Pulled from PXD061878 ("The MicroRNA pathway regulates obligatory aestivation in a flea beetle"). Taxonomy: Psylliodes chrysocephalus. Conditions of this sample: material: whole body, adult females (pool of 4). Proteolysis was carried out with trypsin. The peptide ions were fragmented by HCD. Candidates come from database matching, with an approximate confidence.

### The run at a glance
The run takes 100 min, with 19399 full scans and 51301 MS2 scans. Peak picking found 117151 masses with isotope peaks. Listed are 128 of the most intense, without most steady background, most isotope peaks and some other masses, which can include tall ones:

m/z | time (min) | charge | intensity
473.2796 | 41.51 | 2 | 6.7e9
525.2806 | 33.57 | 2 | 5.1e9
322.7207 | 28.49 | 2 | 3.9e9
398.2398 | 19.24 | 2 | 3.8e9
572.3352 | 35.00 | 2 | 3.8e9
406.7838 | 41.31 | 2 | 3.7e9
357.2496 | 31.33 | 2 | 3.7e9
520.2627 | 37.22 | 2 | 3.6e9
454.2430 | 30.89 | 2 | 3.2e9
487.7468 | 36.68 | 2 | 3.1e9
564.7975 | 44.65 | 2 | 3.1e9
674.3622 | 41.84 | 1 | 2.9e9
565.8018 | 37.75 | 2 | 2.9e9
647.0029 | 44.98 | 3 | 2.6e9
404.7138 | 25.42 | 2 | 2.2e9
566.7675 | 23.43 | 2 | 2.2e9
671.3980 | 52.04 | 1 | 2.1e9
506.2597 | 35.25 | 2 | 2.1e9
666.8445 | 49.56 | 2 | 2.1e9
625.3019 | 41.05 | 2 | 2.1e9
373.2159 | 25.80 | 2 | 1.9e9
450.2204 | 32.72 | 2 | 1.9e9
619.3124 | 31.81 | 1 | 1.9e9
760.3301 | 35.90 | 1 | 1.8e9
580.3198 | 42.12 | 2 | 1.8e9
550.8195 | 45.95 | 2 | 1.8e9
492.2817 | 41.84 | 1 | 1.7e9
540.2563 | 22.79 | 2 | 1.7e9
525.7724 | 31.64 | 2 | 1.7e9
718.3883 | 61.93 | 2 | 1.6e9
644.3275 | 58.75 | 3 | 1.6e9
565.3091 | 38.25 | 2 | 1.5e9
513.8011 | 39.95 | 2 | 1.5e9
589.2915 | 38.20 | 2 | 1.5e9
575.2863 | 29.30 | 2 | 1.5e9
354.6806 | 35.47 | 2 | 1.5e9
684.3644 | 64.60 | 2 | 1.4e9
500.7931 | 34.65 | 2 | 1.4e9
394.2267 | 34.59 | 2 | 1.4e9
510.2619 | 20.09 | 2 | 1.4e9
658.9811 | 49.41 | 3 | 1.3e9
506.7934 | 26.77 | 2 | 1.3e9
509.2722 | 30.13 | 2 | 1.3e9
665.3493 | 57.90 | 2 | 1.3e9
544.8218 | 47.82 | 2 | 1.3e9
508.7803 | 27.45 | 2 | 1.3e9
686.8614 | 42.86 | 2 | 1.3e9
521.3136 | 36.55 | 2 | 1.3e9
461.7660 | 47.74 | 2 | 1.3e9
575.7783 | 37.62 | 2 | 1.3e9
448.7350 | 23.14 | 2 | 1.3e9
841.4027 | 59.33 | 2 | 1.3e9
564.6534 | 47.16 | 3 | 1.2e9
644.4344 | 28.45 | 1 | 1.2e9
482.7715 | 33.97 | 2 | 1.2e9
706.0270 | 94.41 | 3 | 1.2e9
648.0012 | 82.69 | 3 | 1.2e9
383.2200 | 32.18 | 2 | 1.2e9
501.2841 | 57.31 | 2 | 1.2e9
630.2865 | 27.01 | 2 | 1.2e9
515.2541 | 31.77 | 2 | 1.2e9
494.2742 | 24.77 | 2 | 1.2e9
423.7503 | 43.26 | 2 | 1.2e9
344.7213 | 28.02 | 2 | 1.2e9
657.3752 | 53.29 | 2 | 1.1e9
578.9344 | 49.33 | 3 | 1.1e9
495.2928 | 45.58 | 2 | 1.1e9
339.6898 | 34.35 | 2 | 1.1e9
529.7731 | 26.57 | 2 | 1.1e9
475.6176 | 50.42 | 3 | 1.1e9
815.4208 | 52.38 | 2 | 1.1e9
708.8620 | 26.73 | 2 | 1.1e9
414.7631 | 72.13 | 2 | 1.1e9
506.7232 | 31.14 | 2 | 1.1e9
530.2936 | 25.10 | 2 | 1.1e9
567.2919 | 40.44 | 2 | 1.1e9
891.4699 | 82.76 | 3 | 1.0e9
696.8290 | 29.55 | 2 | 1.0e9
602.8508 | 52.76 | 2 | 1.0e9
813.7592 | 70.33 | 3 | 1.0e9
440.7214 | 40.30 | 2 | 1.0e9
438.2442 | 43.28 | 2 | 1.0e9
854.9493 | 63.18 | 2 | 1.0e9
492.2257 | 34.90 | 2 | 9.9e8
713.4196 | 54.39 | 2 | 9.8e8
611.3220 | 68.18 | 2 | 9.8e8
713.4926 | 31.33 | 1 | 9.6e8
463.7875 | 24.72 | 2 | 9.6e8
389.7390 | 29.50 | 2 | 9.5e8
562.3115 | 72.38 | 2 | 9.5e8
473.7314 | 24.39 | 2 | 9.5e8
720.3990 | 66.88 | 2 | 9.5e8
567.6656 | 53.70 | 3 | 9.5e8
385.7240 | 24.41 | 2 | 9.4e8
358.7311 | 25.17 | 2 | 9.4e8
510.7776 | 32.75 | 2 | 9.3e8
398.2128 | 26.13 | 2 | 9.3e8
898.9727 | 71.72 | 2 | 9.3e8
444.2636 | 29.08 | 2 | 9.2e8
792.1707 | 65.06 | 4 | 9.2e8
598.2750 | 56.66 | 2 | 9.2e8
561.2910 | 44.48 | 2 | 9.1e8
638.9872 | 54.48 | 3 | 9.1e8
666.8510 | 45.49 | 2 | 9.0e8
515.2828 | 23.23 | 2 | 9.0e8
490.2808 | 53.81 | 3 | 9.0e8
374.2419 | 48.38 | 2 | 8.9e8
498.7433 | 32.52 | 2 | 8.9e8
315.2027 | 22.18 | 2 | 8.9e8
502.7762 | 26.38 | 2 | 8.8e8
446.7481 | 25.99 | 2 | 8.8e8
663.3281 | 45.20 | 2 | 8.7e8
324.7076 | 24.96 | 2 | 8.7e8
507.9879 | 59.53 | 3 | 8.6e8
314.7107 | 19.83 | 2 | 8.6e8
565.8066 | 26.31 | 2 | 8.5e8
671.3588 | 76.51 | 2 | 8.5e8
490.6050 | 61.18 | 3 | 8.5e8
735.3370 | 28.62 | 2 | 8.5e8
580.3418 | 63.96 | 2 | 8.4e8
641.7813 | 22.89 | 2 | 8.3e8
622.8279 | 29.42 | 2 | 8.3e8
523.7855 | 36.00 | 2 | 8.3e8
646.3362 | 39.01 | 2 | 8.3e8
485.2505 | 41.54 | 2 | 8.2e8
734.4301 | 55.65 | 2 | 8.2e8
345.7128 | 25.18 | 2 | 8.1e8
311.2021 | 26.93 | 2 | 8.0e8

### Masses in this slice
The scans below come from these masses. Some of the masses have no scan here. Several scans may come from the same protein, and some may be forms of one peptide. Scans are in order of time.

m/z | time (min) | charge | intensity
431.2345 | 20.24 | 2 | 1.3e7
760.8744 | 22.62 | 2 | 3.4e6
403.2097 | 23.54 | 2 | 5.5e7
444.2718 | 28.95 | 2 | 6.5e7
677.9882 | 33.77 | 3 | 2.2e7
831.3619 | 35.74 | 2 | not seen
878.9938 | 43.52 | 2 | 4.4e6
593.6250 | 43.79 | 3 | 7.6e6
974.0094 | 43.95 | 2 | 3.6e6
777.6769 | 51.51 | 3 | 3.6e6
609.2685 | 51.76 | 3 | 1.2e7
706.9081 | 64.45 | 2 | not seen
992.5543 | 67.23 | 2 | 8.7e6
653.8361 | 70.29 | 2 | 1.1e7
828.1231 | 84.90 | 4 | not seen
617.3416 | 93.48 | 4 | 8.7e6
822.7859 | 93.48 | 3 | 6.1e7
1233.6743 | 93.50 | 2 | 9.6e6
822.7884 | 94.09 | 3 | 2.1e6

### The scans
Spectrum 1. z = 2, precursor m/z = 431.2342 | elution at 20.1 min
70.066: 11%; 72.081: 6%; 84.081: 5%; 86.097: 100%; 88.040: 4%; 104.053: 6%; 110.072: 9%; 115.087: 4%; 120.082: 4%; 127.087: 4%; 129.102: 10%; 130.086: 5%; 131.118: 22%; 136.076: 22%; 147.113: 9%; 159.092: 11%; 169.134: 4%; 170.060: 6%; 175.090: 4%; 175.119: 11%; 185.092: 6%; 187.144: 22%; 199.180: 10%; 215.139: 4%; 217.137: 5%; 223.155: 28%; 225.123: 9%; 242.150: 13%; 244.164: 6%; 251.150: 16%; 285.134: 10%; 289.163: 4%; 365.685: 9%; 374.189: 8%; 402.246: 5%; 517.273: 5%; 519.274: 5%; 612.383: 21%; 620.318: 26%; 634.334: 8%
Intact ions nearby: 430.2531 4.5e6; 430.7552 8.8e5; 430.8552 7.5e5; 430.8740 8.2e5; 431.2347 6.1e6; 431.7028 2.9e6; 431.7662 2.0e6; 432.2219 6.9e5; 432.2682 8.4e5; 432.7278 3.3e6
Candidates, best first:
1. LQSMLNR - probable
Protein: Uncharacterized protein (PSYICH_LOCUS10994, A0A9P0D3R4)
Ions assigned:
y1 175.12
y2 289.16
y3 402.25
y5 620.32
b2 242.15
y6-H2O(2+) 365.69
b2-NH3 225.12
imm L/I 86.10
imm M 104.05

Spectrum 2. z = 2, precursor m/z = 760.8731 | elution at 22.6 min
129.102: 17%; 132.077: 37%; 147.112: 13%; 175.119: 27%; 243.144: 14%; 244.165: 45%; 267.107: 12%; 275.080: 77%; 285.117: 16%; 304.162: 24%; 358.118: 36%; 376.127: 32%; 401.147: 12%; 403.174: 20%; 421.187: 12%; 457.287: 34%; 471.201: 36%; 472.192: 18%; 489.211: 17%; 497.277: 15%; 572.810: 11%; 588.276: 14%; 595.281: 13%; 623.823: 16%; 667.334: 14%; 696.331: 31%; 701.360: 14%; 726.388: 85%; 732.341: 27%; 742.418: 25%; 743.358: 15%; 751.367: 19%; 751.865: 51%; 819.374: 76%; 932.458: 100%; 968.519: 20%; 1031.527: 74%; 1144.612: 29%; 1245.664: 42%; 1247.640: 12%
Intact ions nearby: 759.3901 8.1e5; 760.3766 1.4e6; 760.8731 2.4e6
Candidates, best first:
1. NC(+57.02)TLVLSHQYER at M+1 - confident
Protein: Uncharacterized protein (PSYICH_LOCUS10994, A0A9P0D3R4)
Ions assigned:
y1 175.12
y2 304.16
y4 595.28
y5 732.34
y6 819.37
y7 932.46
y8 1031.53
y9 1144.61
y9(2+) 572.81
y10 1245.66
b2 275.08
b3 376.13
b4 489.21
b5 588.28
b6 701.36
b3-H2O 358.12
b4-H2O 471.20
b4-NH3 472.19
prec-H2O(2+) 751.37
prec-NH3(2+) 751.87

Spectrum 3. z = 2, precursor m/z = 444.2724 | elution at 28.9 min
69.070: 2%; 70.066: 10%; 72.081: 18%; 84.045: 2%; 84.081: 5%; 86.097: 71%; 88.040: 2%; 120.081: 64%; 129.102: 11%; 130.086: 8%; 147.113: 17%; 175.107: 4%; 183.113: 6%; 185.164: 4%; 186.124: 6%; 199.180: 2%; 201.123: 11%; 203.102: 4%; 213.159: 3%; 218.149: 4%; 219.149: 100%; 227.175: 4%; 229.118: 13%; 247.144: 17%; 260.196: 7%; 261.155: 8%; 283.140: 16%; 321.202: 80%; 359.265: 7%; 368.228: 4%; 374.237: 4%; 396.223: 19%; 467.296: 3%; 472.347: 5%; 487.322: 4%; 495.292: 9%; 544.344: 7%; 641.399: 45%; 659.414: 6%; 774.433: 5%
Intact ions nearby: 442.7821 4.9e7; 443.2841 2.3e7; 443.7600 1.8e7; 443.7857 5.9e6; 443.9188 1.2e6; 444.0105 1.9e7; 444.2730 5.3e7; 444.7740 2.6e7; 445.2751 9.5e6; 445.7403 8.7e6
Candidates, best first:
1. FVPGQLVK - confident
Protein: Uncharacterized protein (PSYICH_LOCUS10994, A0A9P0D3R4)
Ions assigned:
y1 147.11
y3 359.27
y4 487.32
y5 544.34
y6 641.40
y6(2+) 321.20
b2 247.14
y1-H2O 129.10
y1-NH3 130.09
a2 219.15
int LV-CO 185.16
int LV 213.16
int PGQ 283.14
int PGQL 396.22
int PGQLV 495.29
imm P 70.07
imm V 72.08
imm Q-NH3 84.05
imm K-NH3 84.08
imm L/I 86.10
imm F 120.08

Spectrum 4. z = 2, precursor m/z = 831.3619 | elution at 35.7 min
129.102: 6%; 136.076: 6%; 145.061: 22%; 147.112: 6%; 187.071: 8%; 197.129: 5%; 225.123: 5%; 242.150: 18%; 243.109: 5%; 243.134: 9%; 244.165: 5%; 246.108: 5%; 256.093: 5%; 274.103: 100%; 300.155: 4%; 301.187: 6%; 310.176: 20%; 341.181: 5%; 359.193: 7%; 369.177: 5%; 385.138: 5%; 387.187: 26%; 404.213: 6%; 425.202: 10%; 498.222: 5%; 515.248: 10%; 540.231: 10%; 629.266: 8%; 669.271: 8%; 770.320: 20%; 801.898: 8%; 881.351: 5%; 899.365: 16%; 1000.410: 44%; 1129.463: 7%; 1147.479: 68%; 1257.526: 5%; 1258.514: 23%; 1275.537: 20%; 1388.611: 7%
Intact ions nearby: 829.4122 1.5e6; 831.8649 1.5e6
Candidates, best first:
1. SGELQFTETEDDYK - confident
Protein: Uncharacterized protein (PSYICH_LOCUS10994, A0A9P0D3R4)
Ions assigned:
y1 147.11
y2 310.18
y3 425.20
y4 540.23
y5 669.27
y6 770.32
y7 899.37
y8 1000.41
y9 1147.48
y10 1275.54
y11 1388.61
b2 145.06
b3 274.10
b4 387.19
b5 515.25
y1-H2O 129.10
y7-H2O 881.35
y9-H2O 1129.46
y10-H2O 1257.53
y10-NH3 1258.51
y10-H2O(2+) 629.27
b3-H2O 256.09
b4-H2O 369.18
b5-NH3 498.22
a3 246.11
a4 359.19
int GE 187.07
int EL-H2O 225.12
int LQ 242.15
int EL 243.13
int GEL 300.16
imm Y 136.08

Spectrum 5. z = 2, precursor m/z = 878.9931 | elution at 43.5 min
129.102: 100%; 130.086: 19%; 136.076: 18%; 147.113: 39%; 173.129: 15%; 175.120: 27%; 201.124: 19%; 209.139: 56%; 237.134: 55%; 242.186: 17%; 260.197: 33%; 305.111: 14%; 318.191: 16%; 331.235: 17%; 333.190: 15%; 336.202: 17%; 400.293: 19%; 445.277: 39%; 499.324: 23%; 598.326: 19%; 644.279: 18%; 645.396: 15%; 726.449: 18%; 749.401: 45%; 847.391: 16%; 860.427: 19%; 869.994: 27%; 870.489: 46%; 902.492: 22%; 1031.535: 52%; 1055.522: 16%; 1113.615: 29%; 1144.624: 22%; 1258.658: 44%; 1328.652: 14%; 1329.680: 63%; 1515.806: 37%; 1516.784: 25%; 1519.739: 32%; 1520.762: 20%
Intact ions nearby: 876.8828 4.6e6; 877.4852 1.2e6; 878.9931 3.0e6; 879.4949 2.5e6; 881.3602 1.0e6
Candidates, best first:
1. KLSVANIEEQTVNAIK - confident
Protein: Uncharacterized protein (PSYICH_LOCUS10994, A0A9P0D3R4)
Ions assigned:
y1 147.11
y2 260.20
y3 331.24
y4 445.28
y6 645.40
y8 902.49
y9 1031.54
y10 1144.62
y11 1258.66
y14 1515.81
b2 242.19
b5 499.32
b7 726.45
b14(2+) 749.40
y1-H2O 129.10
y1-NH3 130.09
b11-H2O(2+) 598.33
prec-H2O(2+) 869.99
prec-NH3(2+) 870.49
int LS-CO 173.13
int LS 201.12

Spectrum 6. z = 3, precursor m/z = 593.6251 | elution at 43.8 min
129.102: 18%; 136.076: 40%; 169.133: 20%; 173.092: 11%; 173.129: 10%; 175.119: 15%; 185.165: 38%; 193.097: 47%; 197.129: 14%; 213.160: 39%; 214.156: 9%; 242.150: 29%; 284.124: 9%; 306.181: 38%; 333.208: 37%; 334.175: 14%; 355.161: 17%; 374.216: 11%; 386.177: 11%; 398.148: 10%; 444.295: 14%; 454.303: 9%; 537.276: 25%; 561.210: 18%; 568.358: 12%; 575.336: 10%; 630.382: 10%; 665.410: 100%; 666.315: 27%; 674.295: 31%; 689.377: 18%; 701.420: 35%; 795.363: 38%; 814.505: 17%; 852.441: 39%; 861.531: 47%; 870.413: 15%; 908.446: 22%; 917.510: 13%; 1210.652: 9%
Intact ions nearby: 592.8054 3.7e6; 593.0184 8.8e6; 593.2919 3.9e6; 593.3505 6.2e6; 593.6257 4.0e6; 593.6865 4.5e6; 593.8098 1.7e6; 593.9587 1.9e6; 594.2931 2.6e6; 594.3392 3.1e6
Candidates, best first:
1. MEHYIPVLEEYQAR at M+1 - confident
Protein: Uncharacterized protein (PSYICH_LOCUS10994, A0A9P0D3R4)
Ions assigned:
y1 175.12
y3 374.22
y4 537.28
y5 666.32
y6 795.36
y7 908.45
b3 398.15
b4 561.21
b5 674.30
b6(2+) 386.18
b7 870.41
imm Y 136.08

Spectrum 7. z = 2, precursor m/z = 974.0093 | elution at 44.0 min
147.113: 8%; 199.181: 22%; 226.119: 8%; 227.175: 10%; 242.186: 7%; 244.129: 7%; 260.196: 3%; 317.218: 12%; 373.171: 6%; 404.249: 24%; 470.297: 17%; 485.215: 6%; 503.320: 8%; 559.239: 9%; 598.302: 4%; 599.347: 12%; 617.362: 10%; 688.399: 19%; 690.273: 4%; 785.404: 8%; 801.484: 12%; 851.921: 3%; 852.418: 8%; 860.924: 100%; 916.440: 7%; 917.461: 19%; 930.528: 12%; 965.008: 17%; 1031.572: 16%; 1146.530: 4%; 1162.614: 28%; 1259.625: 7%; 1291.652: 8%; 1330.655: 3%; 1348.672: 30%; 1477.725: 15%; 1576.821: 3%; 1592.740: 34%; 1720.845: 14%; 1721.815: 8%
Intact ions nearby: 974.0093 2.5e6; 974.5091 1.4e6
Candidates, best first:
1. IIKDEGEMTEIANVSGLK - confident
Protein: Uncharacterized protein (PSYICH_LOCUS10994, A0A9P0D3R4)
Ions assigned:
y1 147.11
y2 260.20
y3 317.22
y4 404.25
y5 503.32
y6 617.36
y7 688.40
y8 801.48
y9 930.53
y10 1031.57
y11 1162.61
y12 1291.65
y13 1348.67
y14 1477.73
y15 1592.74
y16 1720.85
y16(2+) 860.92
y17(2+) 917.46
b2 227.18
b4 470.30
b5 599.35
b7 785.40
b8 916.44
b10 1146.53
b11 1259.63
b12 1330.66
y2-H2O 242.19
y16-H2O(2+) 851.92
y16-NH3(2+) 852.42
a2 199.18
prec-H2O(2+) 965.01
int KD 244.13
int KDE 373.17

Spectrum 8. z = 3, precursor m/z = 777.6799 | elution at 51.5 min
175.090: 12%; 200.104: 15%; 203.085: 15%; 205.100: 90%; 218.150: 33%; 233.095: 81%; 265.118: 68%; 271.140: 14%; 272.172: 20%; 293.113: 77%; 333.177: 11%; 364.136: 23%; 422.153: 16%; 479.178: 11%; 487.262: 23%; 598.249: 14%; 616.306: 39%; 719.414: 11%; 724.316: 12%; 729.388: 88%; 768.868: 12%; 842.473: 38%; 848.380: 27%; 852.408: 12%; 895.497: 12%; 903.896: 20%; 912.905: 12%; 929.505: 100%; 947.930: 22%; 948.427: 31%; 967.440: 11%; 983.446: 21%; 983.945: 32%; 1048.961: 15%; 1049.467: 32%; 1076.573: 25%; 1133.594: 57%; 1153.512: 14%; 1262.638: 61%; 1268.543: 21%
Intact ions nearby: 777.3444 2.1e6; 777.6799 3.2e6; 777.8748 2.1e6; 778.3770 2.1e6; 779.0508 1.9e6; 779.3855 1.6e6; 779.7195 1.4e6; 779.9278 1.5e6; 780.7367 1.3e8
Candidates, best first:
1. TMMAAQAENIDWDKFEDDAK at M+2 - confident
Protein: Uncharacterized protein (PSYICH_LOCUS10994, A0A9P0D3R4)
Ions assigned:
y2 218.15
y3 333.18
y6 724.32
y7 852.41
y8 967.44
y9 1153.51
y10 1268.54
y14(2+) 848.38
y16(2+) 947.93
y17(2+) 983.45
y18(2+) 1048.96
b2 233.10
b3 364.14
y15-NH3(2+) 903.90
a2 205.10
int AAQ 271.14
y16(2+) isotope 948.43
y17(2+) isotope 983.95
y18(2+) isotope 1049.47

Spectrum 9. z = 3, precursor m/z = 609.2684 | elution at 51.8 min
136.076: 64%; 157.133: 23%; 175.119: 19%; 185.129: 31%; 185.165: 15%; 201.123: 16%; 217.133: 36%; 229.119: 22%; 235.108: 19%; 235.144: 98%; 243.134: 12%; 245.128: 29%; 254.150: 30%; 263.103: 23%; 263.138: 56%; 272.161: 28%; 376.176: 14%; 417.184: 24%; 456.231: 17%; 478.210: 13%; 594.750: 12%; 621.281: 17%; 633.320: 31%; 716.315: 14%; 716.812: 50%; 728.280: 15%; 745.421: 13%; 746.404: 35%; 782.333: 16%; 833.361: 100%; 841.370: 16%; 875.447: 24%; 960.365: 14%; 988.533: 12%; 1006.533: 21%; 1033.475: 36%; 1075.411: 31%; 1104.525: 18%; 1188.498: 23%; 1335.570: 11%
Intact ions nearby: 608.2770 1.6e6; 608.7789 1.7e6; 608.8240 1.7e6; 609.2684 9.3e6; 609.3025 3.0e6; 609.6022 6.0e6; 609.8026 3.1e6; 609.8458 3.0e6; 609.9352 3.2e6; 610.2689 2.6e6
Candidates, best first:
1. YVMPFLDEDMEGHSR - confident
Protein: Uncharacterized protein (PSYICH_LOCUS10994, A0A9P0D3R4)
Ions assigned:
y1 175.12
y4 456.23
y6 716.32
y9 1075.41
y10 1188.50
y10(2+) 594.75
y11 1335.57
y12(2+) 716.81
y12(3+) 478.21
y13(2+) 782.33
b2 263.14
b2-H2O 245.13
a2 235.14
imm Y 136.08
Probably mixed in: LDLELTVEER, 2+, precursor 608.82. Ions: b2 229.12, y5 633.32, y6 746.40, y7 875.45, y8 988.53

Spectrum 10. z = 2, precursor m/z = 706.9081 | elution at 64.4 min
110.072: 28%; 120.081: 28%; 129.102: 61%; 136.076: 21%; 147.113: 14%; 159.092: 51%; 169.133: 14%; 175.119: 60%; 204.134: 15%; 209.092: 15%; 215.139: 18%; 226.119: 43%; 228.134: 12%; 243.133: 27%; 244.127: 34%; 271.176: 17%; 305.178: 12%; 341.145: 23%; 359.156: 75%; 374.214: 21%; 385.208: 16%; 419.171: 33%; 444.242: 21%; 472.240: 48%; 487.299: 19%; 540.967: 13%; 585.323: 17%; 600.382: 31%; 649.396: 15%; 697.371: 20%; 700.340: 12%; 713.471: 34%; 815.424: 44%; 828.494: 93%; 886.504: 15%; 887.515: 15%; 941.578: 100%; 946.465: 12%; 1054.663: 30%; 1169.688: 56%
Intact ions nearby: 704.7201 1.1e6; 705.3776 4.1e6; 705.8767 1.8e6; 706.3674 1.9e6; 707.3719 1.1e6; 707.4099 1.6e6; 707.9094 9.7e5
Candidates, best first:
1. DKDIIDIIIAQR - confident
Protein: Uncharacterized protein (PSYICH_LOCUS10994, A0A9P0D3R4)
Ions assigned:
y1 175.12
y3 374.21
y4 487.30
y5 600.38
y6 713.47
y7 828.49
y8 941.58
y9 1054.66
y10 1169.69
y11(2+) 649.40
b2 244.13
b3 359.16
b4 472.24
b5 585.32
b2-H2O 226.12
b3-H2O 341.15
a4 444.24

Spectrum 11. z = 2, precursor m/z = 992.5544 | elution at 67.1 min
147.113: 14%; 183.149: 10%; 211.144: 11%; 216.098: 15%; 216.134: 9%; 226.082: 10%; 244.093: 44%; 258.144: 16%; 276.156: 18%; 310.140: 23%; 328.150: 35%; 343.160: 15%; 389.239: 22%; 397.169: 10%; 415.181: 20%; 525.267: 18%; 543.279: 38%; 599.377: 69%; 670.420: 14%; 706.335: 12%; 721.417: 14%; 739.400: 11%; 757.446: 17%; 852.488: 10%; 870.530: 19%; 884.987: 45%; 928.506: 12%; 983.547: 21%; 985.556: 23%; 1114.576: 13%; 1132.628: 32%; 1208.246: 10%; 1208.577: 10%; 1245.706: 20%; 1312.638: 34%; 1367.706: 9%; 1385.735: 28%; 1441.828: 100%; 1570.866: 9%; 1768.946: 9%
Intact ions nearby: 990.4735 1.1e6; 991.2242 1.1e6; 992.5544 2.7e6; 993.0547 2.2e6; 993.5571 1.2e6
Candidates, best first:
1. KSPTEPVLFDLSAPLLEK - confident
Protein: Uncharacterized protein (PSYICH_LOCUS10994, A0A9P0D3R4)
Ions assigned:
y1 147.11
y2 276.16
y3 389.24
y5 599.38
y6 670.42
y7 757.45
y8 870.53
y9 985.56
y10 1132.63
y11 1245.71
y13 1441.83
y13(2+) 721.42
y14 1570.87
y16(2+) 884.99
y17(2+) 928.51
b2 216.13
b5 543.28
b7 739.40
b8 852.49
b10 1114.58
b13 1385.74
y2-H2O 258.14
b5-H2O 525.27
b13-H2O 1367.71
prec-H2O(2+) 983.55
int PL-CO 183.15
int PL 211.14
int PTE-H2O 310.14
int PTE 328.15
int SPTE 415.18

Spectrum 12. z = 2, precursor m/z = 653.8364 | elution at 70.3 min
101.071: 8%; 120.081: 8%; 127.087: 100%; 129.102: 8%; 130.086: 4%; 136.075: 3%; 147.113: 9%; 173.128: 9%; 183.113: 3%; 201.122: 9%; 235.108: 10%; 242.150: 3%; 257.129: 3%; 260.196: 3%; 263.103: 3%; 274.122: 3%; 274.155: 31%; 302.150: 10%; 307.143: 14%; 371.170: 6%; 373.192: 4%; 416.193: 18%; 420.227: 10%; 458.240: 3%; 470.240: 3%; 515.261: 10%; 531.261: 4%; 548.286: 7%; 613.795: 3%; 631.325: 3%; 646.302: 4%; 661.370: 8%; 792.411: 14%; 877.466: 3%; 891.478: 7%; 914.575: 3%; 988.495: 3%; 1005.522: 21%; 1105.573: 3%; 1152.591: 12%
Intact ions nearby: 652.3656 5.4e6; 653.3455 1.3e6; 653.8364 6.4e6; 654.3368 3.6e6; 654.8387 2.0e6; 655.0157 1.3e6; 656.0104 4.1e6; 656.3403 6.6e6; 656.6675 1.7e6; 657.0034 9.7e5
Candidates, best first:
1. (+57.02)-PFNVMLQLC(+57.02)K - likely
Protein: Uncharacterized protein (PSYICH_LOCUS10994, A0A9P0D3R4), if the peptide is right
Ions assigned:
y1 147.11
y2 307.14
y3 420.23
y4 548.29
y5 661.37
y6 792.41
y7 891.48
y8 1005.52
y9 1152.59
b2 302.15
b3 416.19
b4 515.26
b5 646.30
y1-H2O 129.10
y1-NH3 130.09
y4-NH3 531.26
y8-NH3 988.50
a1 127.09
a2 274.16
int LQ 242.15
int LC(+57.02) 274.12
int MLQ 373.19
int NVML 458.24
imm Q 101.07
imm F 120.08

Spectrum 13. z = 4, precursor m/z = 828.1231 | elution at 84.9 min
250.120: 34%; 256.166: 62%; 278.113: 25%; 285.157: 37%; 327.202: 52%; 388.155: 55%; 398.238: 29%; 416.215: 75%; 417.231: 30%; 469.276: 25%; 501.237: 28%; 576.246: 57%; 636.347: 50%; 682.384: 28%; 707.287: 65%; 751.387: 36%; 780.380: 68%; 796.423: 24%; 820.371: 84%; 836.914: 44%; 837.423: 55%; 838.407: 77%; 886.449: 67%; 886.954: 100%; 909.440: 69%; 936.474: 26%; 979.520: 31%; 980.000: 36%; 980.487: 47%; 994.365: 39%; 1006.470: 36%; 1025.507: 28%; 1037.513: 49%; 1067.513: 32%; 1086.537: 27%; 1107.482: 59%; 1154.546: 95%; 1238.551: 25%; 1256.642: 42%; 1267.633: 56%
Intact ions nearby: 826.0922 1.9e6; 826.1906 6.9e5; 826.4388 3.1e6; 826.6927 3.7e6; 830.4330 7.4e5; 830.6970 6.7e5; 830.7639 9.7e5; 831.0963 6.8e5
Candidates, best first: none found

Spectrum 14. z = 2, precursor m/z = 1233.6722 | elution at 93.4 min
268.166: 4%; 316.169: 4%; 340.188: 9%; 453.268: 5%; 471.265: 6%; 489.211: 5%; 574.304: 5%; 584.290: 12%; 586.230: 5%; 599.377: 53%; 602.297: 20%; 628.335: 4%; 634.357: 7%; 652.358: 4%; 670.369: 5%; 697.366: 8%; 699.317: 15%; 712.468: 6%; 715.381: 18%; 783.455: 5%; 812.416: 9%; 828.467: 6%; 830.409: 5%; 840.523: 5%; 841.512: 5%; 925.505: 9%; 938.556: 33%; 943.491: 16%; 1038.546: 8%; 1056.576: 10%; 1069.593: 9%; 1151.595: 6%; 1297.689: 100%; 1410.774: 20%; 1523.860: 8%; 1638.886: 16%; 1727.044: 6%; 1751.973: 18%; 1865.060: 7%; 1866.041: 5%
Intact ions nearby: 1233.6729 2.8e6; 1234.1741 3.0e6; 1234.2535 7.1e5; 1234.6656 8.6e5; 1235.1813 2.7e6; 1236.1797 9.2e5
Candidates, best first:
1. IMAAGSAIIDLLPMMPEIPEIIK - confident
Protein: Uncharacterized protein (PSYICH_LOCUS10994, A0A9P0D3R4)
Ions assigned:
y5 599.38
y6 712.47
y7 841.51
y8 938.56
y9 1069.59
y11 1297.69
y12 1410.77
y13 1523.86
y14 1638.89
y15 1751.97
y16 1865.06
b3 316.17
b7 602.30
b8 715.38
b9 828.47
b10 943.49
b11 1056.58
b7-H2O 584.29
b8-H2O 697.37
a7 574.30
int PEI 340.19
int IPEI 453.27
int PMMPEI 699.32

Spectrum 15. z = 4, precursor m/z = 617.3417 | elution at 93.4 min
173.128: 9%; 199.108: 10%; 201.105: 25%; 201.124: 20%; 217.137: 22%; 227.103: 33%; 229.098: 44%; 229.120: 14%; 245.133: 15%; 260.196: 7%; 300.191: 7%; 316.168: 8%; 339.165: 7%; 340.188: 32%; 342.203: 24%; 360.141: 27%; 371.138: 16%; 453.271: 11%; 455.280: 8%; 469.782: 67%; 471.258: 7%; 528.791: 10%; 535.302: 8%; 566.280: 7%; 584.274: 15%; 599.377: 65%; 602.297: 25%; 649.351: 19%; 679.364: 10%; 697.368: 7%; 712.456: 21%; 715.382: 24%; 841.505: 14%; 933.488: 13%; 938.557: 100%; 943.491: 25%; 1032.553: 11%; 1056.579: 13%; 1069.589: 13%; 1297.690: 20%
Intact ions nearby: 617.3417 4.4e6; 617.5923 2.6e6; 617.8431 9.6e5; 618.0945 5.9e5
The same neutral mass as scan 14, in a different charge state and at about the same time. Shared peaks include that scan's b10, b11, y5, y6, y7, y8, y9 and y11.
Candidates, best first:
1. IMAAGSAIIDLLPMMPEIPEIIK - confident
Protein: Uncharacterized protein (PSYICH_LOCUS10994, A0A9P0D3R4)
Ions assigned:
y2 260.20
y5 599.38
y5(2+) 300.19
y6 712.46
y7 841.51
y8 938.56
y8(2+) 469.78
y9 1069.59
y9(2+) 535.30
y11 1297.69
y11(2+) 649.35
b2 245.13
b3 316.17
b7 602.30
b8 715.38
b10 943.49
b11 1056.58
b8-H2O 697.37
a2 217.14
int PE-CO 199.11
int ID-CO 201.12
int PE 227.10
int ID 229.12
int PEI 340.19
int IID 342.20
int PMM 360.14
int IPEI 453.27
int PEIPE 566.28
int PEIPEI 679.36

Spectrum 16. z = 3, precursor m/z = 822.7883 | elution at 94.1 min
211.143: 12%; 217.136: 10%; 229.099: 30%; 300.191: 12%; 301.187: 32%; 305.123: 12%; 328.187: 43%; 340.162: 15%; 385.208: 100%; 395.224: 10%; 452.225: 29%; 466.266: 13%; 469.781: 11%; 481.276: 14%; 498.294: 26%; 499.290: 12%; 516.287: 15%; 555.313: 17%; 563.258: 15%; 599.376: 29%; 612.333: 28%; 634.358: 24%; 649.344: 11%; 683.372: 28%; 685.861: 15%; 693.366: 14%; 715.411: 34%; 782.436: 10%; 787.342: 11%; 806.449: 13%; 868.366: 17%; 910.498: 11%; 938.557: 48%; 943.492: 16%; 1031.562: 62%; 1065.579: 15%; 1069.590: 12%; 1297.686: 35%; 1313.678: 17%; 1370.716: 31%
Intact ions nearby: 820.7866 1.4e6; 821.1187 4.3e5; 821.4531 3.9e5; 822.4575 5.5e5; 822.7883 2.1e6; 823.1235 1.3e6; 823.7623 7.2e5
The same neutral mass as scan 15, in a different charge state. The peaks in common include scan 15's b10, y5, y5(2+), y8, y8(2+), y9, y11 and y11(2+).
Candidates, best first:
1. IMAAGSAIIDLLPMMPEIPEIIK - possible
Protein: Uncharacterized protein (PSYICH_LOCUS10994, A0A9P0D3R4), if the peptide is right
Ions assigned:
y5 599.38
y5(2+) 300.19
y8 938.56
y8(2+) 469.78
y9 1069.59
y11 1297.69
y11(2+) 649.34
b10 943.49
y19-H2O(2+) 1031.56
a2 217.14

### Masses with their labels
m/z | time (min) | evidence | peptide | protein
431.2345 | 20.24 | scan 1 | LQSMLNR | Uncharacterized protein (A0A9P0D3R4)
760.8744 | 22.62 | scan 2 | NC(+57.02)TLVLSHQYER at M+1 | Uncharacterized protein (A0A9P0D3R4)
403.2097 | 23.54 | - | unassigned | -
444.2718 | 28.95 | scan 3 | FVPGQLVK | Uncharacterized protein (A0A9P0D3R4)
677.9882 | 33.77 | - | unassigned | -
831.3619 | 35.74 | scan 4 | SGELQFTETEDDYK | Uncharacterized protein (A0A9P0D3R4)
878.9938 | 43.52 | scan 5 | KLSVANIEEQTVNAIK | Uncharacterized protein (A0A9P0D3R4)
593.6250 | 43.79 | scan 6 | MEHYIPVLEEYQAR at M+1 | Uncharacterized protein (A0A9P0D3R4)
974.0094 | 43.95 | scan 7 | IIKDEGEMTEIANVSGLK | Uncharacterized protein (A0A9P0D3R4)
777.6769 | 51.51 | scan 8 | TMMAAQAENIDWDKFEDDAK at M+2 | Uncharacterized protein (A0A9P0D3R4)
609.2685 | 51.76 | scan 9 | YVMPFLDEDMEGHSR | Uncharacterized protein (A0A9P0D3R4)
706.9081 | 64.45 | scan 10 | DKDIIDIIIAQR | Uncharacterized protein (A0A9P0D3R4)
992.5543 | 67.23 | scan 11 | KSPTEPVLFDLSAPLLEK | Uncharacterized protein (A0A9P0D3R4)
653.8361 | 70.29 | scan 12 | (+57.02)-PFNVMLQLC(+57.02)K (uncertain) | Uncharacterized protein (A0A9P0D3R4), if the peptide is right
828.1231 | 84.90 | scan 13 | unassigned | -
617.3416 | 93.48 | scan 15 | IMAAGSAIIDLLPMMPEIPEIIK | Uncharacterized protein (A0A9P0D3R4)
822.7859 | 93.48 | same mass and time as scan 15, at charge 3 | IMAAGSAIIDLLPMMPEIPEIIK | Uncharacterized protein (A0A9P0D3R4)
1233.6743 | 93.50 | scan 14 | IMAAGSAIIDLLPMMPEIPEIIK | Uncharacterized protein (A0A9P0D3R4)
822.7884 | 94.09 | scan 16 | IMAAGSAIIDLLPMMPEIPEIIK (uncertain) | Uncharacterized protein (A0A9P0D3R4), if the peptide is right

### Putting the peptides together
- Scans 1, 2, 3, 4, 5, 6, 7, 8, 9, 10, 11, 14 and 15: 12 peptides of Uncharacterized protein (PSYICH_LOCUS10994, A0A9P0D3R4). These scans cover residues 51-64, 88-109, 126-137, 141-152, 242-261, 293-333, 344-351, 412-425 and 499-532 of its 648 residues. Scans 12 and 16 may belong here too.